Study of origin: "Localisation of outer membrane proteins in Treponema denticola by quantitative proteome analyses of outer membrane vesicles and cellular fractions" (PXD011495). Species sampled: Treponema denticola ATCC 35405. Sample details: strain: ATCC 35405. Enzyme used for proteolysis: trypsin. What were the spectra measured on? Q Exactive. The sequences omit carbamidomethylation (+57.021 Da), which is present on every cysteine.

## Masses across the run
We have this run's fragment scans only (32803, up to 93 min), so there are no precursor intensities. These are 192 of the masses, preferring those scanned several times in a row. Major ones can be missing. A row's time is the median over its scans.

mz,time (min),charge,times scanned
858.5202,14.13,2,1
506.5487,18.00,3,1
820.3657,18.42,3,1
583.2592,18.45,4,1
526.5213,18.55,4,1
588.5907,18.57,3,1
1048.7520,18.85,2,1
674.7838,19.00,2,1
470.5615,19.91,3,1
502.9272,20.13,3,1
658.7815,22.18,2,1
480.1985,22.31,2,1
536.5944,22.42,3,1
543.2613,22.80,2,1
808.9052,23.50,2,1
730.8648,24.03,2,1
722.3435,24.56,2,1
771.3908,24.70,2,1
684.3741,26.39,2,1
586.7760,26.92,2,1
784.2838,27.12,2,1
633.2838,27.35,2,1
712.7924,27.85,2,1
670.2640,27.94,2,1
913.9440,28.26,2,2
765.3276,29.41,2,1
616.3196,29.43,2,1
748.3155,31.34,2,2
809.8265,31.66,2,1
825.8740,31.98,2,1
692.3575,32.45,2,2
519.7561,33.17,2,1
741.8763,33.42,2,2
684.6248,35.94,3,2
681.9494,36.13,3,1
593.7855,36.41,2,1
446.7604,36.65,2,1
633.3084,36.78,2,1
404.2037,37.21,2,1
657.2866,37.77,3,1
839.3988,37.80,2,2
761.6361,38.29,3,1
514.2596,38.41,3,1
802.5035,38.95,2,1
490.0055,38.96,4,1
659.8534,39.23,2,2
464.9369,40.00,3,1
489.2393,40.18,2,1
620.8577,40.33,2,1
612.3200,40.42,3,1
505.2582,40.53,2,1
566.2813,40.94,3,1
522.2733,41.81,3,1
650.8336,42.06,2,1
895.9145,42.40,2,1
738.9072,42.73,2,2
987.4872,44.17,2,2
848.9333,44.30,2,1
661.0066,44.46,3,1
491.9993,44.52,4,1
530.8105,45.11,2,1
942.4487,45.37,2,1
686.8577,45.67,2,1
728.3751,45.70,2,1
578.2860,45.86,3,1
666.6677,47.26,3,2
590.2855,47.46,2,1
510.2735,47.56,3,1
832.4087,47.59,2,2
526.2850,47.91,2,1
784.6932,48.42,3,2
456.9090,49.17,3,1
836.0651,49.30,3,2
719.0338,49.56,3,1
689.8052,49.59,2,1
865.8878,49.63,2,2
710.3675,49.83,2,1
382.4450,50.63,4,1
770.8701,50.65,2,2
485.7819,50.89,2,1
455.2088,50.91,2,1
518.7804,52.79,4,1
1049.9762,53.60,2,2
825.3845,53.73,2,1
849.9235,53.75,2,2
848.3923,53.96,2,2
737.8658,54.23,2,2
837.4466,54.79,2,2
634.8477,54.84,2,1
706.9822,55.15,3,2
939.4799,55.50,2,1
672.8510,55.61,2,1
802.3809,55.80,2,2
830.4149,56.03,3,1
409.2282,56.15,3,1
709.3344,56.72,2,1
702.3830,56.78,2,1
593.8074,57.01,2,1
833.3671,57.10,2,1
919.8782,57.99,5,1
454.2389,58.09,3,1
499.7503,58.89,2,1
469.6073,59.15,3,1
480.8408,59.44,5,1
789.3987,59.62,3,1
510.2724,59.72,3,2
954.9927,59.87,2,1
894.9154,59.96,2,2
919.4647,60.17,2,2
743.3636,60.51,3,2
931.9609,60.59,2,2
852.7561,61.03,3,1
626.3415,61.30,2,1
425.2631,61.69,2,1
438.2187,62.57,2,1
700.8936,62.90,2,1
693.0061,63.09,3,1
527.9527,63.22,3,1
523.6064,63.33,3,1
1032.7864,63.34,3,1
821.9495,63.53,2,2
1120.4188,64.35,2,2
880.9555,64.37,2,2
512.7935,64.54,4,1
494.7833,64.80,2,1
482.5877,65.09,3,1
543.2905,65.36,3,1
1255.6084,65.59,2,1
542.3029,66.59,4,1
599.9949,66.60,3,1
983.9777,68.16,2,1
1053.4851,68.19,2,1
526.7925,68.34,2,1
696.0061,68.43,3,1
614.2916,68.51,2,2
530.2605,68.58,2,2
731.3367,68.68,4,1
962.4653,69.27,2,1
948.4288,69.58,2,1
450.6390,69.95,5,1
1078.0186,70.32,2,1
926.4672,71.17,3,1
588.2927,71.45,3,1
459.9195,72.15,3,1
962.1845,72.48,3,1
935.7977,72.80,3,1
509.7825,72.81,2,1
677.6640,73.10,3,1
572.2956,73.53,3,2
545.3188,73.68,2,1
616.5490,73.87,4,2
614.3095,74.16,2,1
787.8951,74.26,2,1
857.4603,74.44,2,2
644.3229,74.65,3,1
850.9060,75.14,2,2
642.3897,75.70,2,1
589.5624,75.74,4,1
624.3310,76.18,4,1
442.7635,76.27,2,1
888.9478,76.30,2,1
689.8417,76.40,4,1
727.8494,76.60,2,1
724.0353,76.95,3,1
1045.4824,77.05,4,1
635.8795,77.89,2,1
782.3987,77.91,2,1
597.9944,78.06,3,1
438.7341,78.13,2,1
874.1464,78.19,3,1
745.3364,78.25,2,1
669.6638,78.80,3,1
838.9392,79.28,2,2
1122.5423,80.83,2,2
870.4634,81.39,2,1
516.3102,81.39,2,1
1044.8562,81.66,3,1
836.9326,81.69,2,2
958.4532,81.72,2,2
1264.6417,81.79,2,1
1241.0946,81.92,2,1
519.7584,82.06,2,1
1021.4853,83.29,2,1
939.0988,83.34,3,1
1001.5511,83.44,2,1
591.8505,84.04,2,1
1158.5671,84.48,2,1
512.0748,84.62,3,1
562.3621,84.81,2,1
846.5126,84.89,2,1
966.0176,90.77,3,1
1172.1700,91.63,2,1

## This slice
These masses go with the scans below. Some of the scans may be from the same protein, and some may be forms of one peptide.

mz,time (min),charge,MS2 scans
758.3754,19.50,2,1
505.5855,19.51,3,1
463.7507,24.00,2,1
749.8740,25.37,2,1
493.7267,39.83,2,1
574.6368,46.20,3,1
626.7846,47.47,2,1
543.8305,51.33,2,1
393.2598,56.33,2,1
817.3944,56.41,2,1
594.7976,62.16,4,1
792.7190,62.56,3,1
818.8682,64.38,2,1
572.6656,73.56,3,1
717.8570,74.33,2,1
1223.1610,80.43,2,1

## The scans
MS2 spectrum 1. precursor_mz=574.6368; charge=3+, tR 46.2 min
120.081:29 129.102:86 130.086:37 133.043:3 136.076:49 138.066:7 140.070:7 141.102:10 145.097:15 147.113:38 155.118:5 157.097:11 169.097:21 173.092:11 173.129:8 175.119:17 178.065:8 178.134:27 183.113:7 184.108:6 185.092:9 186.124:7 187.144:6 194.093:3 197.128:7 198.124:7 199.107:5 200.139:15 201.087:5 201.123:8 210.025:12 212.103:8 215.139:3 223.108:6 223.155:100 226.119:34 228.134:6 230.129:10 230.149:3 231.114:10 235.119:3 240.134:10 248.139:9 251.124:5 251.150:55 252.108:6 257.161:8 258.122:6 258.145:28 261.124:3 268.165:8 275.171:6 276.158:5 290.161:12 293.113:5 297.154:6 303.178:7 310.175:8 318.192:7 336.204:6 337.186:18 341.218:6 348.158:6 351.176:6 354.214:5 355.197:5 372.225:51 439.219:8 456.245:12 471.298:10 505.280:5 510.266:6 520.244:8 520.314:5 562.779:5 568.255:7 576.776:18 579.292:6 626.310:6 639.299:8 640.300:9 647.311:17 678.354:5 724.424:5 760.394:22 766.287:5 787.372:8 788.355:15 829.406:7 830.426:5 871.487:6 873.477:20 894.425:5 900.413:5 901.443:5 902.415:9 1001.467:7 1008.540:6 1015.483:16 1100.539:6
Fragment annotation: {"y1": 147.113, "y2": 275.171, "y3": 372.225, "y4": 471.298, "y6++": 354.214, "b2": 251.150, "b5": 510.266, "b7": 788.355, "b8": 901.443, "b9": 1015.483, "b10++": 576.776, "b11++": 626.310, "y1-H2O": 129.102, "y1-NH3": 130.086, "y2-H2O": 257.161, "y2-NH3": 258.145, "y3-NH3": 355.197, "a2": 223.155, "HVV internal": 336.204, "NHV internal": 351.176, "Y immonium": 136.076}
Rank 1: HITASYDLNHVVPQK (99%)
Source protein: OmpA family protein (TDE_0664, Q73PY1)

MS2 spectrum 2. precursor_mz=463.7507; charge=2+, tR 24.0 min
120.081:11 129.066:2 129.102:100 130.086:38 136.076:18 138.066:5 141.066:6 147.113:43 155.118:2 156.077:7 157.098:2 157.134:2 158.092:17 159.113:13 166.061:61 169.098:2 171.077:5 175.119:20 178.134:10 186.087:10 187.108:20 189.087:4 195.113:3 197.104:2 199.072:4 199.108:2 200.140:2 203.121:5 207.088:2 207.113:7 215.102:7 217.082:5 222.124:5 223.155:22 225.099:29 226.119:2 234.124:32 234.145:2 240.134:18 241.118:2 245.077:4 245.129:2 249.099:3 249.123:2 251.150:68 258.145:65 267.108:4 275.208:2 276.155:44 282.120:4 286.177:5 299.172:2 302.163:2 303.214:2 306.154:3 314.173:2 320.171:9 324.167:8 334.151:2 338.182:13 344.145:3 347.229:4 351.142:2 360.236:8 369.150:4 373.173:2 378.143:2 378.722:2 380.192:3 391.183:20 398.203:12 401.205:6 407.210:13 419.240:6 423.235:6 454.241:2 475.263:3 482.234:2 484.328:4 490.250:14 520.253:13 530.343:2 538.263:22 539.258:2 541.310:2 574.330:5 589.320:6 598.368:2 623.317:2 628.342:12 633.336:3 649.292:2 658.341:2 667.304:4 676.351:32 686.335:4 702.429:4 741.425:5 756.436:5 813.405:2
Fragment annotation: {"y1": 147.113, "y2": 276.155, "y3": 391.183, "y4": 490.250, "y5": 589.320, "y6": 676.351, "y7": 813.405, "y7++": 407.210, "b2": 251.150, "b3": 338.182, "y1-H2O": 129.102, "y1-NH3": 130.086, "y2-H2O": 258.145, "y3-H2O": 373.173, "y6-H2O": 658.341, "y7-H2O++": 398.203, "b3-H2O": 320.171, "b4-H2O": 419.240, "b6-H2O": 633.336, "a2": 223.155, "SVV internal": 286.177, "HSV-H2O internal": 306.154, "VVD internal": 314.173, "HSV internal": 324.167, "VDE internal": 344.145, "SVVD internal": 401.205, "HSVV internal": 423.235}
Rank 1: IHSVVDEK (99%)
Source protein: OmpA family protein (TDE_0664, Q73PY1)

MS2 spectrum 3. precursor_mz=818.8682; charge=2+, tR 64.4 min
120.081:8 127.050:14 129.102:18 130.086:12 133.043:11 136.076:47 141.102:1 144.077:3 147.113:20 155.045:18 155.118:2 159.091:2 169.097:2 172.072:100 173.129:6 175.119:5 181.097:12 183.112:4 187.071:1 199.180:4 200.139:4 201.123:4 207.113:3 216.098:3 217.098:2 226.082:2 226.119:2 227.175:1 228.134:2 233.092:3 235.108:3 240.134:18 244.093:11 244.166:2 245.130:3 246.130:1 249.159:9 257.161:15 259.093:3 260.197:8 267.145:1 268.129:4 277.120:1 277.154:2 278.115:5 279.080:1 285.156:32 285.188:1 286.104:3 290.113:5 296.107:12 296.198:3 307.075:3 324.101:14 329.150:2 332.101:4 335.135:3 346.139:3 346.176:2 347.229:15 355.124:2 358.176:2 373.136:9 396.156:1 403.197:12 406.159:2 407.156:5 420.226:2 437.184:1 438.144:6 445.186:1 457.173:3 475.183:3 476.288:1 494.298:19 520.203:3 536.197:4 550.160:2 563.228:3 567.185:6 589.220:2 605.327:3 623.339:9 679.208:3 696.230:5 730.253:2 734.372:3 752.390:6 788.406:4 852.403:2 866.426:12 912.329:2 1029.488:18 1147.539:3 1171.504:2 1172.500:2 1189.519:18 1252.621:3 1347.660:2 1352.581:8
Fragment annotation: {"y1": 147.113, "y2": 260.197, "y3": 347.229, "y4": 494.298, "y5": 623.339, "y6": 752.390, "y7": 866.426, "y8": 1029.488, "y9": 1189.519, "y10": 1352.581, "b2": 172.072, "b3": 285.156, "y1-H2O": 129.102, "y1-NH3": 130.086, "y4-H2O": 476.288, "y5-H2O": 605.327, "y6-H2O": 734.372, "y9-H2O": 1171.504, "y9-NH3": 1172.500, "b2-NH3": 155.045, "b3-H2O": 267.145, "b3-NH3": 268.129, "a2": 144.077, "a3": 257.161, "SI-CO internal": 173.129, "SI-H2O internal": 183.112, "NL-CO internal": 200.139, "SI internal": 201.123, "FS-CO internal": 207.113, "NE-CO internal": 216.098, "FS-H2O internal": 217.098, "NE-H2O internal": 226.082, "NL internal": 228.134, "FS internal": 235.108, "NE internal": 244.093, "LY-CO internal": 249.159, "EE internal": 259.093, "EF internal": 277.120, "LY internal": 277.154, "YN internal": 278.115, "YC-CO internal": 296.107, "YC internal": 324.101, "NEE-H2O internal": 355.124, "NEE internal": 373.136, "EEF internal": 406.159, "YNE internal": 407.156, "LYC internal": 437.184, "CYN internal": 438.144, "NEEF internal": 520.203, "YNEE internal": 536.197, "CYNE internal": 567.185, "F immonium": 120.081, "C(cam) immonium": 133.043, "Y immonium": 136.076}
Rank 1: GNLYCYNEEFSIK (99%)
Source protein: OmpA family protein (TDE_0664, Q73PY1)

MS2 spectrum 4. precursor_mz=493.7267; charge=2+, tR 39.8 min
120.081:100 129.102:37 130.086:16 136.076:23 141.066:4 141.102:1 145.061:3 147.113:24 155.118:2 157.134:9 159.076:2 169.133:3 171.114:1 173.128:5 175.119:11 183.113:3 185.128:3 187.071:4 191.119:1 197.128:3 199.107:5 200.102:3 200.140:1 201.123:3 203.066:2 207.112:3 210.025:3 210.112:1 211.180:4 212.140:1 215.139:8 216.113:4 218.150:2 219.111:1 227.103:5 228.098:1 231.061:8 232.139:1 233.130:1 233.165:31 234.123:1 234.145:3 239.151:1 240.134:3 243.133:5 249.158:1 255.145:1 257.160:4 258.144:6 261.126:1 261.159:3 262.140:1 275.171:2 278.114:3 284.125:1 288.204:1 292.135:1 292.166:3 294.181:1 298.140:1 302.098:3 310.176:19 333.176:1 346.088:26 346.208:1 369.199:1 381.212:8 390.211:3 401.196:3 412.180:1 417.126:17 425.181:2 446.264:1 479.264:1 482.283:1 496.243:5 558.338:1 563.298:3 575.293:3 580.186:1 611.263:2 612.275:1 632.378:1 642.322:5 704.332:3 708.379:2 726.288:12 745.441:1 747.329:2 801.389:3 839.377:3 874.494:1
Fragment annotation: {"y1": 147.113, "y2": 310.176, "y3": 381.212, "y4": 496.243, "y5": 611.263, "y6": 726.288, "y7": 839.377, "b2": 261.159, "y1-H2O": 129.102, "y1-NH3": 130.086, "y2-H2O": 292.166, "a2": 233.165, "DA-CO internal": 159.076, "DA internal": 187.071, "DD-CO internal": 203.066, "DD internal": 231.061, "DDA internal": 302.098, "DDD internal": 346.088, "DDDA internal": 417.126, "F immonium": 120.081, "Y immonium": 136.076}
Rank 1: FIDDDAYK (99%)
Source protein: OmpA family protein (TDE_0664, Q73PY1)

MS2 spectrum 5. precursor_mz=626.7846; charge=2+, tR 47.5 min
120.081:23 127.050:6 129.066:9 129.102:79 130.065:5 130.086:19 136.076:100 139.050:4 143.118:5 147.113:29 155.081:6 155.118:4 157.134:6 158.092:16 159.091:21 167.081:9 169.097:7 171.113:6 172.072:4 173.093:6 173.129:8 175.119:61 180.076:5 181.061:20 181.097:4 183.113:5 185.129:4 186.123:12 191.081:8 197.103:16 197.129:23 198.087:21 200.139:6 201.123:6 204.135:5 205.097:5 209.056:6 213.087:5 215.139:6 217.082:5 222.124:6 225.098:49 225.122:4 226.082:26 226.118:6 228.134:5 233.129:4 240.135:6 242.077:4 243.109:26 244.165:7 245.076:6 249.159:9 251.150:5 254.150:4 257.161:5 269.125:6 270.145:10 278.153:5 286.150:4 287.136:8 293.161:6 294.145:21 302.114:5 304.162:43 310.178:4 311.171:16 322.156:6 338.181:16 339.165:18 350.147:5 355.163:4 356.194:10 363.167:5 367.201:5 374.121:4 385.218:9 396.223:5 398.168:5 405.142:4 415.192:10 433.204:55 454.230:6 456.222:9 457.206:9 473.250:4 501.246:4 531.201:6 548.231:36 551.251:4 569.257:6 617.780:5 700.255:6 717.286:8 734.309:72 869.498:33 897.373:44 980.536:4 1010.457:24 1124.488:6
Fragment annotation: {"y1": 175.119, "y2": 304.162, "y3": 433.204, "y4": 548.231, "y5": 734.309, "y6": 897.373, "y7": 1010.457, "b2": 243.109, "b3": 356.194, "y1-NH3": 158.092, "y2-H2O": 286.150, "y2-NH3": 287.136, "y3-H2O": 415.192, "y4-NH3": 531.201, "y5-NH3": 717.286, "b2-H2O": 225.098, "b2-NH3": 226.082, "b3-H2O": 338.181, "b3-NH3": 339.165, "b4-H2O": 501.246, "precursor-H2O++": 617.780, "NL-CO internal": 200.139, "DE-CO internal": 217.082, "NL internal": 228.134, "DE internal": 245.076, "WD internal": 302.114, "YW-CO internal": 322.156, "YW internal": 350.147, "DEE internal": 374.121, "Y immonium": 136.076, "W immonium": 159.091}
Rank 1: QNLYWDEER (99%)
Source protein: OmpA family protein (TDE_0664, Q73PY1)

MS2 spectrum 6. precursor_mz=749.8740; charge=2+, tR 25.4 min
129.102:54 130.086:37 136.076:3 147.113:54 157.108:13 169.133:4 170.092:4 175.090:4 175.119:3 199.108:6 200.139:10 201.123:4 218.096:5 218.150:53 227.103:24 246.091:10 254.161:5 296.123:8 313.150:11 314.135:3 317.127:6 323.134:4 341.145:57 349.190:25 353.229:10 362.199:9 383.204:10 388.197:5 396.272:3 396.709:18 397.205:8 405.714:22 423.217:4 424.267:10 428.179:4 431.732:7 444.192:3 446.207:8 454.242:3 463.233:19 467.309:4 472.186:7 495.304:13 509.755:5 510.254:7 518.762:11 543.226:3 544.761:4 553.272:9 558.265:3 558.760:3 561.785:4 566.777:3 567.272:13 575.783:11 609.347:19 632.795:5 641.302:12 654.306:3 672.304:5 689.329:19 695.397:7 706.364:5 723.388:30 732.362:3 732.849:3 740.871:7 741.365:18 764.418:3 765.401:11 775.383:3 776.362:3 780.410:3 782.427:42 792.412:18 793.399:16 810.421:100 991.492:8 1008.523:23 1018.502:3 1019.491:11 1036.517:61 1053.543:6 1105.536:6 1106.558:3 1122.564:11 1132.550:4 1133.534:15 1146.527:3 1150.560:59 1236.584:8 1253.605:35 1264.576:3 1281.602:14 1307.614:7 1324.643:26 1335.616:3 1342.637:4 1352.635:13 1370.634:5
Fragment annotation: {"y1": 147.113, "y2": 218.150, "y3": 349.190, "y4": 463.233, "y6": 689.329, "y7": 776.362, "y11": 1146.527, "y13": 1342.637, "b2": 254.161, "b3": 353.229, "b4": 424.267, "b5": 495.304, "b6": 609.347, "b7": 723.388, "b7++": 362.199, "b8": 810.421, "b8++": 405.714, "b9++": 454.242, "b10": 1036.517, "b10++": 518.762, "b11": 1150.560, "b11++": 575.783, "b12": 1281.602, "b12++": 641.302, "b13": 1352.635, "y1-H2O": 129.102, "y1-NH3": 130.086, "y2-H2O": 200.139, "y2-NH3": 201.123, "y4-NH3": 446.207, "y6-NH3": 672.304, "y13-H2O": 1324.643, "b7-NH3": 706.364, "b8-H2O": 792.412, "b8-NH3": 793.399, "b8-H2O++": 396.709, "b8-NH3++": 397.205, "b10-H2O": 1018.502, "b10-NH3": 1019.491, "b10-H2O++": 509.755, "b10-NH3++": 510.254, "b11-H2O": 1132.550, "b11-NH3": 1133.534, "b11-H2O++": 566.777, "b11-NH3++": 567.272, "b12-NH3": 1264.576, "b12-NH3++": 632.795, "b13-NH3": 1335.616, "a4": 396.272, "a5": 467.309, "a7": 695.397, "a8": 782.427, "a10": 1008.523, "a11": 1122.564, "a12": 1253.605, "precursor-H2O++": 740.871, "precursor-NH3++": 741.365, "PE-CO internal": 199.108, "NM-CO internal": 218.096, "PE internal": 227.103, "NM internal": 246.091, "SPE-H2O internal": 296.123, "SPE internal": 314.135, "NMA internal": 317.127, "PEN-H2O internal": 323.134, "PEN internal": 341.145, "NSPE internal": 428.179, "PENM internal": 472.186, "PENMA internal": 543.226}
Rank 1: RPVAANNSPENMAK (99%)
Source protein: OmpA family protein (TDE_0664, Q73PY1)

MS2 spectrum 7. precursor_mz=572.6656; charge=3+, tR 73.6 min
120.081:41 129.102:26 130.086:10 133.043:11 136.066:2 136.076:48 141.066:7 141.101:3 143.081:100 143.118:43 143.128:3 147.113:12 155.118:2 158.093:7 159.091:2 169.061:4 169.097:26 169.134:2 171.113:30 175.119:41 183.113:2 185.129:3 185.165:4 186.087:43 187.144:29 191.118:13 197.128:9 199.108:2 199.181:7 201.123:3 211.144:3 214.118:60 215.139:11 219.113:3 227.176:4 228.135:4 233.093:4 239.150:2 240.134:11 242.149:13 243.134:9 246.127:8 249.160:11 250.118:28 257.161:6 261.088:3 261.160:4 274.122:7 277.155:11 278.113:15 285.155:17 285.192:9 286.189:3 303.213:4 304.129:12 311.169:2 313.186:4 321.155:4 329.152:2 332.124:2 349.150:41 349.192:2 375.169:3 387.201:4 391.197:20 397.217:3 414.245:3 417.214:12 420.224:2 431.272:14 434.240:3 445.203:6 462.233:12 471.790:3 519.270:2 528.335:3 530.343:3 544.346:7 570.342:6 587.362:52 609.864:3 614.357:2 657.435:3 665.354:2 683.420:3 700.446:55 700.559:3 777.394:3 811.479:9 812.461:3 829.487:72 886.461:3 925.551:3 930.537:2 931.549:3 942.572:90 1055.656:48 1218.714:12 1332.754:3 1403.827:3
Fragment annotation: {"y1": 175.119, "y2": 303.213, "y3": 431.272, "y4": 530.343, "y5": 587.362, "y6": 700.446, "y7": 829.487, "y8": 942.572, "y8++": 471.790, "y9": 1055.656, "y9++": 528.335, "y10": 1218.714, "y10++": 609.864, "y11": 1332.754, "b2": 143.081, "b3": 214.118, "b4": 313.186, "y1-NH3": 158.093, "y2-NH3": 286.189, "y3-NH3": 414.245, "y4-NH3++": 257.161, "y6-NH3": 683.420, "y7-H2O": 811.479, "y7-NH3": 812.461, "y8-NH3": 925.551, "a4": 285.192, "AV-CO internal": 143.118, "AV internal": 171.113, "AN internal": 186.087, "LI-CO internal": 199.181, "IE-CO internal": 215.139, "LI internal": 227.176, "VQ internal": 228.135, "AAV internal": 242.149, "IE internal": 243.134, "YL-CO internal": 249.160, "NY-CO internal": 250.118, "YL internal": 277.155, "NY internal": 278.113, "VAN internal": 285.155, "ANY internal": 349.150, "NYL internal": 391.197, "ANYL internal": 462.233, "Y immonium": 136.076}
Rank 1: AAAVANYLIELGVQKR (99%)
Source protein: OmpA family protein (TDE_0664, Q73PY1)

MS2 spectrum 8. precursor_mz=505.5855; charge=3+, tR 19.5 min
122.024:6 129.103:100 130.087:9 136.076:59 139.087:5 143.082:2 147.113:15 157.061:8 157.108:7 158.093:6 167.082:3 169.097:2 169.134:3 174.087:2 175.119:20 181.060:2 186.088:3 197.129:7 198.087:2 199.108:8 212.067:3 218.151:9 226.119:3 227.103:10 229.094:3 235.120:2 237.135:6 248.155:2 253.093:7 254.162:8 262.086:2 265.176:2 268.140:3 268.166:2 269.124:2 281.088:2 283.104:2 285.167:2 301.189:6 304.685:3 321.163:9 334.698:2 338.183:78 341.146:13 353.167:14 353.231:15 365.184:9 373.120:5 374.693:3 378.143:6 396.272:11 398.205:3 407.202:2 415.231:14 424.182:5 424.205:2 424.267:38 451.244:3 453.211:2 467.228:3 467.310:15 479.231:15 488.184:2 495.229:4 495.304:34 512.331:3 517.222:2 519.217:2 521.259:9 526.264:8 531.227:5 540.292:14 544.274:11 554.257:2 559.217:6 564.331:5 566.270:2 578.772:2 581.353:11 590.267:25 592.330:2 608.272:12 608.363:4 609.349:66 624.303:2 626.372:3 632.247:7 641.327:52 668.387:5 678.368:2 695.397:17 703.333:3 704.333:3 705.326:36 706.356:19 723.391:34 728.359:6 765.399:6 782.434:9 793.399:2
Compared with scan 6, this peptide measures about 16.00 Da heavier. Recurring here: that scan's b2, b3, b4, b5, b6, b7, y1 and y2. Shifted by that mass: that scan's y3 to 365.184, y4 to 479.231, y6 to 705.326.
Fragment annotation: {"y1": 147.113, "y2": 218.151, "y3": 365.184, "y4": 479.231, "y5": 608.272, "y6": 705.326, "y6++": 353.167, "b2": 254.162, "b3": 353.231, "b4": 424.267, "b5": 495.304, "b5++": 248.155, "b6": 609.349, "b7": 723.391, "y1-H2O": 129.103, "y1-NH3": 130.087, "y3-CH4SO": 301.189, "y4-CH4SO": 415.231, "y5-CH4SO": 544.274, "y5-H2O": 590.267, "y6-CH4SO": 641.327, "y7-CH4SO": 728.359, "b2-NH3": 237.135, "b8-NH3": 793.399, "a4": 396.272, "a5": 467.310, "a6": 581.353, "a7": 695.397, "PVA internal": 268.166, "PEN internal": 341.146, "PENM[Oxidation] internal": 488.184, "PENM[Oxidation]A internal": 559.217}
Rank 1: RPVAANNSPENM[Oxidation]AK (99%)
Source protein: OmpA family protein (TDE_0664, Q73PY1)

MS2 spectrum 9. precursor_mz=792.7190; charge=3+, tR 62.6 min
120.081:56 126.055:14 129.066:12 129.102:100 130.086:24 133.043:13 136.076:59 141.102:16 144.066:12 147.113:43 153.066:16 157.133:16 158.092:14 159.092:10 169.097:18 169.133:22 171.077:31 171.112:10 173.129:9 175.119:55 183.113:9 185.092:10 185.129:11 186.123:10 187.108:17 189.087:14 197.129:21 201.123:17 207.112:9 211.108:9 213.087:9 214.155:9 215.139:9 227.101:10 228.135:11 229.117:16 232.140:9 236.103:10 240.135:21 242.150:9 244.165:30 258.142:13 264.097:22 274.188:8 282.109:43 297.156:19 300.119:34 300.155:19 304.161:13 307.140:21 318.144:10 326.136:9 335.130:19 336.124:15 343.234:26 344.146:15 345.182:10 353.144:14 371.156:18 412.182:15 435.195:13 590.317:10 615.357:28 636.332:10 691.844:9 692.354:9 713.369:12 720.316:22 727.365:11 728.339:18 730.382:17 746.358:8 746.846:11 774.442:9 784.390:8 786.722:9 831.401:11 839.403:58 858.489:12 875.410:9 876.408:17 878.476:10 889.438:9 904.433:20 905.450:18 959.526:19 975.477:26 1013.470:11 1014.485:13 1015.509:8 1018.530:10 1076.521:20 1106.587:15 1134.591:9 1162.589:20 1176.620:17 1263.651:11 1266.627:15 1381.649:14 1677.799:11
Fragment annotation: {"y1": 175.119, "y2": 304.161, "y6": 720.316, "y8": 904.433, "y9": 975.477, "y10": 1076.521, "b7": 905.450, "b8": 1018.530, "b10": 1162.589, "y1-NH3": 158.092, "b12-H2O++": 691.844, "b13-H2O++": 727.365, "b14-NH3++": 784.390, "a10": 1134.591, "precursor-NH3+++": 786.722, "F immonium": 120.081}
Rank 1: FPDREFLISGHTALAGTEEER selected as M+1 (90%)
Source protein: OmpA family protein (TDE_0664, Q73PY1)

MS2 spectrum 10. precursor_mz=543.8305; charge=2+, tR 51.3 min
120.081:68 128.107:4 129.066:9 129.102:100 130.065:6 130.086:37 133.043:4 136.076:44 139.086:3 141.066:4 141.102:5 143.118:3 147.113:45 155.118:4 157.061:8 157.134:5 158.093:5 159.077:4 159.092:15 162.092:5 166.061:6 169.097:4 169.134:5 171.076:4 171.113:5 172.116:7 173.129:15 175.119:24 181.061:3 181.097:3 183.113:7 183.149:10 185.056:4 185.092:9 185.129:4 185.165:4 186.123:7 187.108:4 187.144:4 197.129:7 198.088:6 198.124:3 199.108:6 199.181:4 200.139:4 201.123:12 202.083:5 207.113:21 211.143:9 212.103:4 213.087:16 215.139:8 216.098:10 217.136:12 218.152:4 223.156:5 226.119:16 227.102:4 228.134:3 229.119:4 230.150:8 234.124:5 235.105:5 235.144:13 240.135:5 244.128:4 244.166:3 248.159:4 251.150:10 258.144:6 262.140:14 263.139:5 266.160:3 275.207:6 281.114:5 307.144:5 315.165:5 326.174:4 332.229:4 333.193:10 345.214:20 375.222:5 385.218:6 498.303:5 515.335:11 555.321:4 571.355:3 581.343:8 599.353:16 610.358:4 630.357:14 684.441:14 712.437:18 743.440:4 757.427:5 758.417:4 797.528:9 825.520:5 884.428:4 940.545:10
Fragment annotation: {"y1": 147.113, "y2": 262.140, "y3": 375.222, "b3": 385.218, "b4": 498.303, "b5": 599.353, "b6": 712.437, "b7": 825.520, "b8": 940.545, "y1-H2O": 129.102, "y1-NH3": 130.086, "y2-H2O": 244.128, "b5-H2O": 581.343, "a5": 571.355, "a6": 684.441, "a7": 797.528}
Rank 1: RVEITILDK (99%)
Source protein: OmpA family protein (TDE_0664, Q73PY1)

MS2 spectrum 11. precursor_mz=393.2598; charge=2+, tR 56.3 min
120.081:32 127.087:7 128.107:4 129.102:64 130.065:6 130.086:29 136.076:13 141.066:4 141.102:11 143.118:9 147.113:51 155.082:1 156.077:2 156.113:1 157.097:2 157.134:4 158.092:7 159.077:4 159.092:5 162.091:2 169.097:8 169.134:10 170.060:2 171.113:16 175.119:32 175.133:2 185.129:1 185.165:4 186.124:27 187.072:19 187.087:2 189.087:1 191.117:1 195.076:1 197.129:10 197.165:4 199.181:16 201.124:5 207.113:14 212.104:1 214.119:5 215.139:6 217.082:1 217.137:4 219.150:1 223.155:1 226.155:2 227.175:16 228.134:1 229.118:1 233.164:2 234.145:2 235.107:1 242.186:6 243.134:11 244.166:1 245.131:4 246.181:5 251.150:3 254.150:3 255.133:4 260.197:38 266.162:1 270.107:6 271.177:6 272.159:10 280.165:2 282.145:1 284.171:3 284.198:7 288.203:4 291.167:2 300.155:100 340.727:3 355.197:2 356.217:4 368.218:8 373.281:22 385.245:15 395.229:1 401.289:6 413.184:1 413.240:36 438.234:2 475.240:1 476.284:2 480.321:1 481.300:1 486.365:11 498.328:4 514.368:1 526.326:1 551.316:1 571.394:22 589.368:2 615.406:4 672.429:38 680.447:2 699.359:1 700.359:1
Fragment annotation: {"y1": 147.113, "y2": 260.197, "y3": 373.281, "y4": 486.365, "y5": 615.406, "y6": 672.429, "b2": 171.113, "b3": 300.155, "b4": 413.240, "b5": 526.326, "y1-H2O": 129.102, "y1-NH3": 130.086, "y2-H2O": 242.186, "b3-H2O": 282.145, "b4-H2O": 395.229, "a2": 143.118, "a3": 272.159, "a4": 385.245, "a5": 498.328, "GE-CO internal": 159.077, "GE internal": 187.072, "IL-CO internal": 199.181, "EI-CO internal": 215.139, "IL internal": 227.175, "EI internal": 243.134, "EIL internal": 356.217}
Rank 1: IGEILLK (99%)
Source protein: OmpA family protein (TDE_0664, Q73PY1)

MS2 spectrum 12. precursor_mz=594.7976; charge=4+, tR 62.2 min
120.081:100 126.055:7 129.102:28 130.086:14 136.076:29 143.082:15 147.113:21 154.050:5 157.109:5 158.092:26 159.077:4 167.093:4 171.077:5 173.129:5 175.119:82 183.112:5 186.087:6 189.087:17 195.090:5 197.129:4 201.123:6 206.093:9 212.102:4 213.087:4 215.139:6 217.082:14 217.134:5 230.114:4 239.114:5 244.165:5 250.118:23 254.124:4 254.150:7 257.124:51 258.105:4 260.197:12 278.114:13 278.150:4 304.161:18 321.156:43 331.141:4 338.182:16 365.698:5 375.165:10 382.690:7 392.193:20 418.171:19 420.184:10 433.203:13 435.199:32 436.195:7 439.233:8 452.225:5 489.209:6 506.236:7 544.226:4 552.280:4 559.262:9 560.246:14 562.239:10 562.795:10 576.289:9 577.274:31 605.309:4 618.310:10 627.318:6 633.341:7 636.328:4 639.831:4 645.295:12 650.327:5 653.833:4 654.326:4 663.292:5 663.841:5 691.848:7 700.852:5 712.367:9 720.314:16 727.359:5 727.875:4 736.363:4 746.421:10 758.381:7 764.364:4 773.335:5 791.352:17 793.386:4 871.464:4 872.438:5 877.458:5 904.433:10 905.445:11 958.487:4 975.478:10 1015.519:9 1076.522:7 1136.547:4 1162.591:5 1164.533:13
Fragment annotation: {"y1": 175.119, "y2": 304.161, "y3": 433.203, "y4": 562.239, "y5": 663.292, "y6": 720.314, "y7": 791.352, "y8": 904.433, "y9": 975.478, "y10": 1076.522, "b5": 645.295, "b7": 905.445, "b10": 1162.591, "b11++": 650.327, "b12++": 700.852, "b13++": 736.363, "b17+++": 605.309, "y1-H2O": 157.109, "y1-NH3": 158.092, "y4-H2O": 544.226, "y7-H2O": 773.335, "b4-NH3++": 250.118, "b12-H2O++": 691.848, "b13-H2O++": 727.359, "a2": 217.134, "a7": 877.458, "AGT-H2O internal": 212.102, "AGT internal": 230.114, "PDREFL internal": 758.381, "F immonium": 120.081}
Rank 1: FPDREFLISGHTALAGTEEER selected as M+1 (98%)
Source protein: OmpA family protein (TDE_0664, Q73PY1)

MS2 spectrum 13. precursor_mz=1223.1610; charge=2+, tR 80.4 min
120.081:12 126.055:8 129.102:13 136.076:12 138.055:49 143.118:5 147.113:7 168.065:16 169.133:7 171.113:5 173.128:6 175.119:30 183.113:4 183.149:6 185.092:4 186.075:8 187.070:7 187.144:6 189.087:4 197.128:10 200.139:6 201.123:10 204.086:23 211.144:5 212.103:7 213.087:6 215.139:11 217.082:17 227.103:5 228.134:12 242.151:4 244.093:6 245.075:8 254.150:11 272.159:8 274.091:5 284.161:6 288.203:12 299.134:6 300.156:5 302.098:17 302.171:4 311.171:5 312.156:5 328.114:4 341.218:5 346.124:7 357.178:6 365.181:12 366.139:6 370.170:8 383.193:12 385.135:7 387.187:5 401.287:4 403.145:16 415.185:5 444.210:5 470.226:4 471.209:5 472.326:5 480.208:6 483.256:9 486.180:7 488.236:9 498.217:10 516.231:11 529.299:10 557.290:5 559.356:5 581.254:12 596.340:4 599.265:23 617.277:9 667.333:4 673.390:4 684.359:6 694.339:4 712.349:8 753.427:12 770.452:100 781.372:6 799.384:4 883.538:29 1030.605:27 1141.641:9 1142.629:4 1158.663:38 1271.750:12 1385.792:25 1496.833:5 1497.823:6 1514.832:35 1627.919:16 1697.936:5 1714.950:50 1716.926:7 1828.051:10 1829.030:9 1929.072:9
Fragment annotation: {"y1": 175.119, "y2": 288.203, "y3": 401.287, "y4": 472.326, "y5": 559.356, "y7": 770.452, "y8": 883.538, "y9": 1030.605, "y10": 1158.663, "y11": 1271.750, "y12": 1385.792, "y13": 1514.832, "y14": 1627.919, "y15": 1714.950, "y17": 1929.072, "b2": 217.082, "b3": 346.124, "b4": 403.145, "b5": 516.231, "b6": 617.277, "y7-NH3": 753.427, "y10-NH3": 1141.641, "y13-H2O": 1496.833, "y15-NH3": 1697.936, "b3-H2O": 328.114, "b4-H2O": 385.135, "b5-H2O": 498.217, "b6-H2O": 599.265, "b7-H2O": 712.349, "b8-H2O": 799.384, "a2": 189.087, "a5": 488.236, "GL-CO internal": 143.118, "GL internal": 171.113, "IS-CO internal": 173.128, "IS-H2O internal": 183.113, "LP-CO internal": 183.149, "EG internal": 187.070, "LT-CO internal": 187.144, "LT-H2O internal": 197.128, "NI-CO internal": 200.139, "IS internal": 201.123, "LP internal": 211.144, "PN internal": 212.103, "LT internal": 215.139, "NI internal": 228.134, "IQ internal": 242.151, "EN internal": 244.093, "DE internal": 245.075, "GLT-H2O internal": 254.150, "GLT internal": 272.159, "TIS-H2O internal": 284.161, "PNS internal": 299.134, "EGL internal": 300.156, "DEG internal": 302.098, "TIS internal": 302.171, "IEN internal": 357.178, "PNSA internal": 370.170, "DEGL internal": 415.185, "SIEN internal": 444.210, "PNSAI internal": 483.256, "PNSAIL internal": 596.340, "F immonium": 120.081}
Rank 1: TDEGLTISIENIQFLPNSAILR selected as M+1 (99%)
Source protein: OmpA family protein (TDE_0664, Q73PY1)

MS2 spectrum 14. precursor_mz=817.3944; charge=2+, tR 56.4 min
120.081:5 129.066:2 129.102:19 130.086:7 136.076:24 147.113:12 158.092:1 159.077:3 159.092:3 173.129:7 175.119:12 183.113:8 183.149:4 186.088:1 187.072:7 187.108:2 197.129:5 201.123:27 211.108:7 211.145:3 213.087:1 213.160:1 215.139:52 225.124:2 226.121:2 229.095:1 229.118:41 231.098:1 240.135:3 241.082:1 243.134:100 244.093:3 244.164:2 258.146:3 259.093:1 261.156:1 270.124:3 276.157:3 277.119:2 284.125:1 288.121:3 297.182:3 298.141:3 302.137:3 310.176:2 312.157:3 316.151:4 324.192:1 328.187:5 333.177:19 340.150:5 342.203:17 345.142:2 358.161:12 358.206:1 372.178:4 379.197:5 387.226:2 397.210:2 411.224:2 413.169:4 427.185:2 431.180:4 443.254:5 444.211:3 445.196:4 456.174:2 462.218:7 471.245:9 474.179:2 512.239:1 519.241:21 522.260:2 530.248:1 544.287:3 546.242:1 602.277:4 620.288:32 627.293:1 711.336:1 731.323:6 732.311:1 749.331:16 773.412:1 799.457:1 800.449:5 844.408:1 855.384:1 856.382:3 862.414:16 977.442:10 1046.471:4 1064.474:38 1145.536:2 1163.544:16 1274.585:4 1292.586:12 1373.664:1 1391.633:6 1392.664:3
Fragment annotation: {"y1": 147.113, "y2": 276.157, "y3": 333.177, "y4": 462.218, "y5": 519.241, "y6": 620.288, "y7": 749.331, "y8": 862.414, "y9": 977.442, "y10": 1064.474, "y11": 1163.544, "y12": 1292.586, "b2": 243.134, "b3": 342.203, "b4": 471.245, "y1-H2O": 129.102, "y1-NH3": 130.086, "y2-H2O": 258.146, "y3-NH3": 316.151, "y4-H2O": 444.211, "y4-NH3": 445.196, "y6-H2O": 602.277, "y7-H2O": 731.323, "y7-NH3": 732.311, "y8-H2O": 844.408, "y10-H2O": 1046.471, "y11-H2O": 1145.536, "y12-H2O": 1274.585, "b2-H2O": 225.124, "b3-H2O": 324.192, "a2": 215.139, "a4": 443.254, "TG internal": 159.077, "GE internal": 187.072, "VS internal": 187.108, "EV-CO internal": 201.123, "EV-H2O internal": 211.108, "ET-H2O internal": 213.087, "EV internal": 229.118, "ET internal": 231.098, "GEG internal": 244.093, "VSD-H2O internal": 284.125, "ETG internal": 288.121, "VSD internal": 302.137, "VEV-H2O internal": 310.176, "VEV internal": 328.187, "EVE-H2O internal": 340.150, "TGEG internal": 345.142, "EVE internal": 358.161, "EVSD internal": 431.180}
Rank 1: IEVEVSDIETGEGEK (99%)
Source protein: OmpA family protein (TDE_0664, Q73PY1)

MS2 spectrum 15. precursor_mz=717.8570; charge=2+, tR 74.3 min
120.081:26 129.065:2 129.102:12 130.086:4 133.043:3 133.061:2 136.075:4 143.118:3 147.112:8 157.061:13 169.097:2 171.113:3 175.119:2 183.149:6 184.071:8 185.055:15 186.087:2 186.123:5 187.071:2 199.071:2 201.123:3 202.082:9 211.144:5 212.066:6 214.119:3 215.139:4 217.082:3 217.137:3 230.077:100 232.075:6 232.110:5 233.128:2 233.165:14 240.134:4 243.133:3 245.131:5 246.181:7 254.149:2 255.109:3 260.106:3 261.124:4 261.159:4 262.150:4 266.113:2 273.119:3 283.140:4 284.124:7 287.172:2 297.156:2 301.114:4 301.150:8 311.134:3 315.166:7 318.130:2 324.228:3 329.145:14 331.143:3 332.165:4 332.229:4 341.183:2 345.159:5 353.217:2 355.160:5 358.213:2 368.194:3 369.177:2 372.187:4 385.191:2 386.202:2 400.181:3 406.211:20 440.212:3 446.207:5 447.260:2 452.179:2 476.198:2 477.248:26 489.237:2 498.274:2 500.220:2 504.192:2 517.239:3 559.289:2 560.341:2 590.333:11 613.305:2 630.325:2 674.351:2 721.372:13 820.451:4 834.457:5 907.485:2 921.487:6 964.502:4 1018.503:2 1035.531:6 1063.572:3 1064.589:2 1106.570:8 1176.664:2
Fragment annotation: -
Rank 1: no reliable match

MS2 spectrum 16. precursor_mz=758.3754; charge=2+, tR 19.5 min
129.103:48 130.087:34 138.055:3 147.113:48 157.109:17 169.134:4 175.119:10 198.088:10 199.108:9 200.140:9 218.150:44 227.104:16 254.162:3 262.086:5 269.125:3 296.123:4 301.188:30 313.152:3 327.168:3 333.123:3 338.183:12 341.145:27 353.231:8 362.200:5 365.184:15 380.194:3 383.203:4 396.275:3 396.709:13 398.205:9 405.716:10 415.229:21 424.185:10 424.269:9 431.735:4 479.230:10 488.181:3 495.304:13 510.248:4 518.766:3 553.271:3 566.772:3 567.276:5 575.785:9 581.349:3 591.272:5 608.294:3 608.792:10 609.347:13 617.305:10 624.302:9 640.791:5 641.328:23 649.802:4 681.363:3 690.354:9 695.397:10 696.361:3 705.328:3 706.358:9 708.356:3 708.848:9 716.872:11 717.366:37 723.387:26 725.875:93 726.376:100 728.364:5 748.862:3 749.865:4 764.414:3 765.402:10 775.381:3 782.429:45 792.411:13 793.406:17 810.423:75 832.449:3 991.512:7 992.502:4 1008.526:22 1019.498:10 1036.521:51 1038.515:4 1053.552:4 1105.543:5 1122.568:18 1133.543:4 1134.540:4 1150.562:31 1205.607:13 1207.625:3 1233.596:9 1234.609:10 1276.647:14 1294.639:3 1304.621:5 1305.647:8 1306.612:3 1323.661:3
Fragment annotation: {"y1": 147.113, "y2": 218.150, "y3": 365.184, "y4": 479.230, "y6": 705.328, "b2": 254.162, "b3": 353.231, "b4": 424.269, "b5": 495.304, "b6": 609.347, "b7": 723.387, "b7++": 362.200, "b8": 810.423, "b8++": 405.716, "b10": 1036.521, "b10++": 518.766, "b11": 1150.562, "b11++": 575.785, "y1-H2O": 129.103, "y1-NH3": 130.087, "y2-H2O": 200.140, "y3-CH4SO": 301.188, "y4-CH4SO": 415.229, "y6-CH4SO": 641.328, "y7-CH4SO": 728.364, "y13-CH4SO": 1294.639, "b7-NH3": 706.358, "b8-H2O": 792.411, "b8-H2O++": 396.709, "b10-NH3": 1019.498, "b10-NH3++": 510.248, "b11-NH3": 1133.543, "b11-NH3++": 567.276, "b12-CH4SO": 1233.596, "b12-NH3++": 640.791, "a4": 396.275, "a6": 581.349, "a7": 695.397, "a8": 782.429, "a10": 1008.526, "a11": 1122.568, "precursor-CH4SO++": 725.875, "NM[Oxidation]A internal": 333.123, "PEN internal": 341.145, "PENM[Oxidation] internal": 488.181, "precursor-CH4SO++ isotope": 726.376, "b11-NH3 isotope": 1134.540, "b12-CH4SO isotope": 1234.609}
Rank 1: RPVAANNSPENM[Oxidation]AK selected as M+1 (99%)
Source protein: OmpA family protein (TDE_0664, Q73PY1)

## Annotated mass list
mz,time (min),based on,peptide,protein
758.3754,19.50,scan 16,RPVAANNSPENM[Oxidation]AK selected as M+1,OmpA family protein (Q73PY1)
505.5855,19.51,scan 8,RPVAANNSPENM[Oxidation]AK,OmpA family protein (Q73PY1)
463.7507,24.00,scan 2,IHSVVDEK,OmpA family protein (Q73PY1)
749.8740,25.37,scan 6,RPVAANNSPENMAK,OmpA family protein (Q73PY1)
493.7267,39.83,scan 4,FIDDDAYK,OmpA family protein (Q73PY1)
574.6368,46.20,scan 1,HITASYDLNHVVPQK,OmpA family protein (Q73PY1)
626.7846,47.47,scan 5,QNLYWDEER,OmpA family protein (Q73PY1)
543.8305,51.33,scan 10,RVEITILDK,OmpA family protein (Q73PY1)
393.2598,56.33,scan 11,IGEILLK,OmpA family protein (Q73PY1)
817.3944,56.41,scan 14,IEVEVSDIETGEGEK,OmpA family protein (Q73PY1)
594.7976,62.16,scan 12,FPDREFLISGHTALAGTEEER selected as M+1,OmpA family protein (Q73PY1)
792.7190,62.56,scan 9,FPDREFLISGHTALAGTEEER selected as M+1,OmpA family protein (Q73PY1)
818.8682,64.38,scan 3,GNLYCYNEEFSIK,OmpA family protein (Q73PY1)
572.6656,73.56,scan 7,AAAVANYLIELGVQKR,OmpA family protein (Q73PY1)
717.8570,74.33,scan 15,unassigned,-
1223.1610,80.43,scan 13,TDEGLTISIENIQFLPNSAILR selected as M+1,OmpA family protein (Q73PY1)

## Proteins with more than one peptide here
- Scans 1, 2, 3, 4, 5, 6, 7, 8, 9, 10, 11, 12, 13, 14 and 16: 12 peptides of OmpA family protein (TDE_0664, Q73PY1). These scans cover residues 43-58, 75-89, 199-213, 234-255, 305-326, 336-363, 371-386, 398-411 and 414-422 of its 422 residues.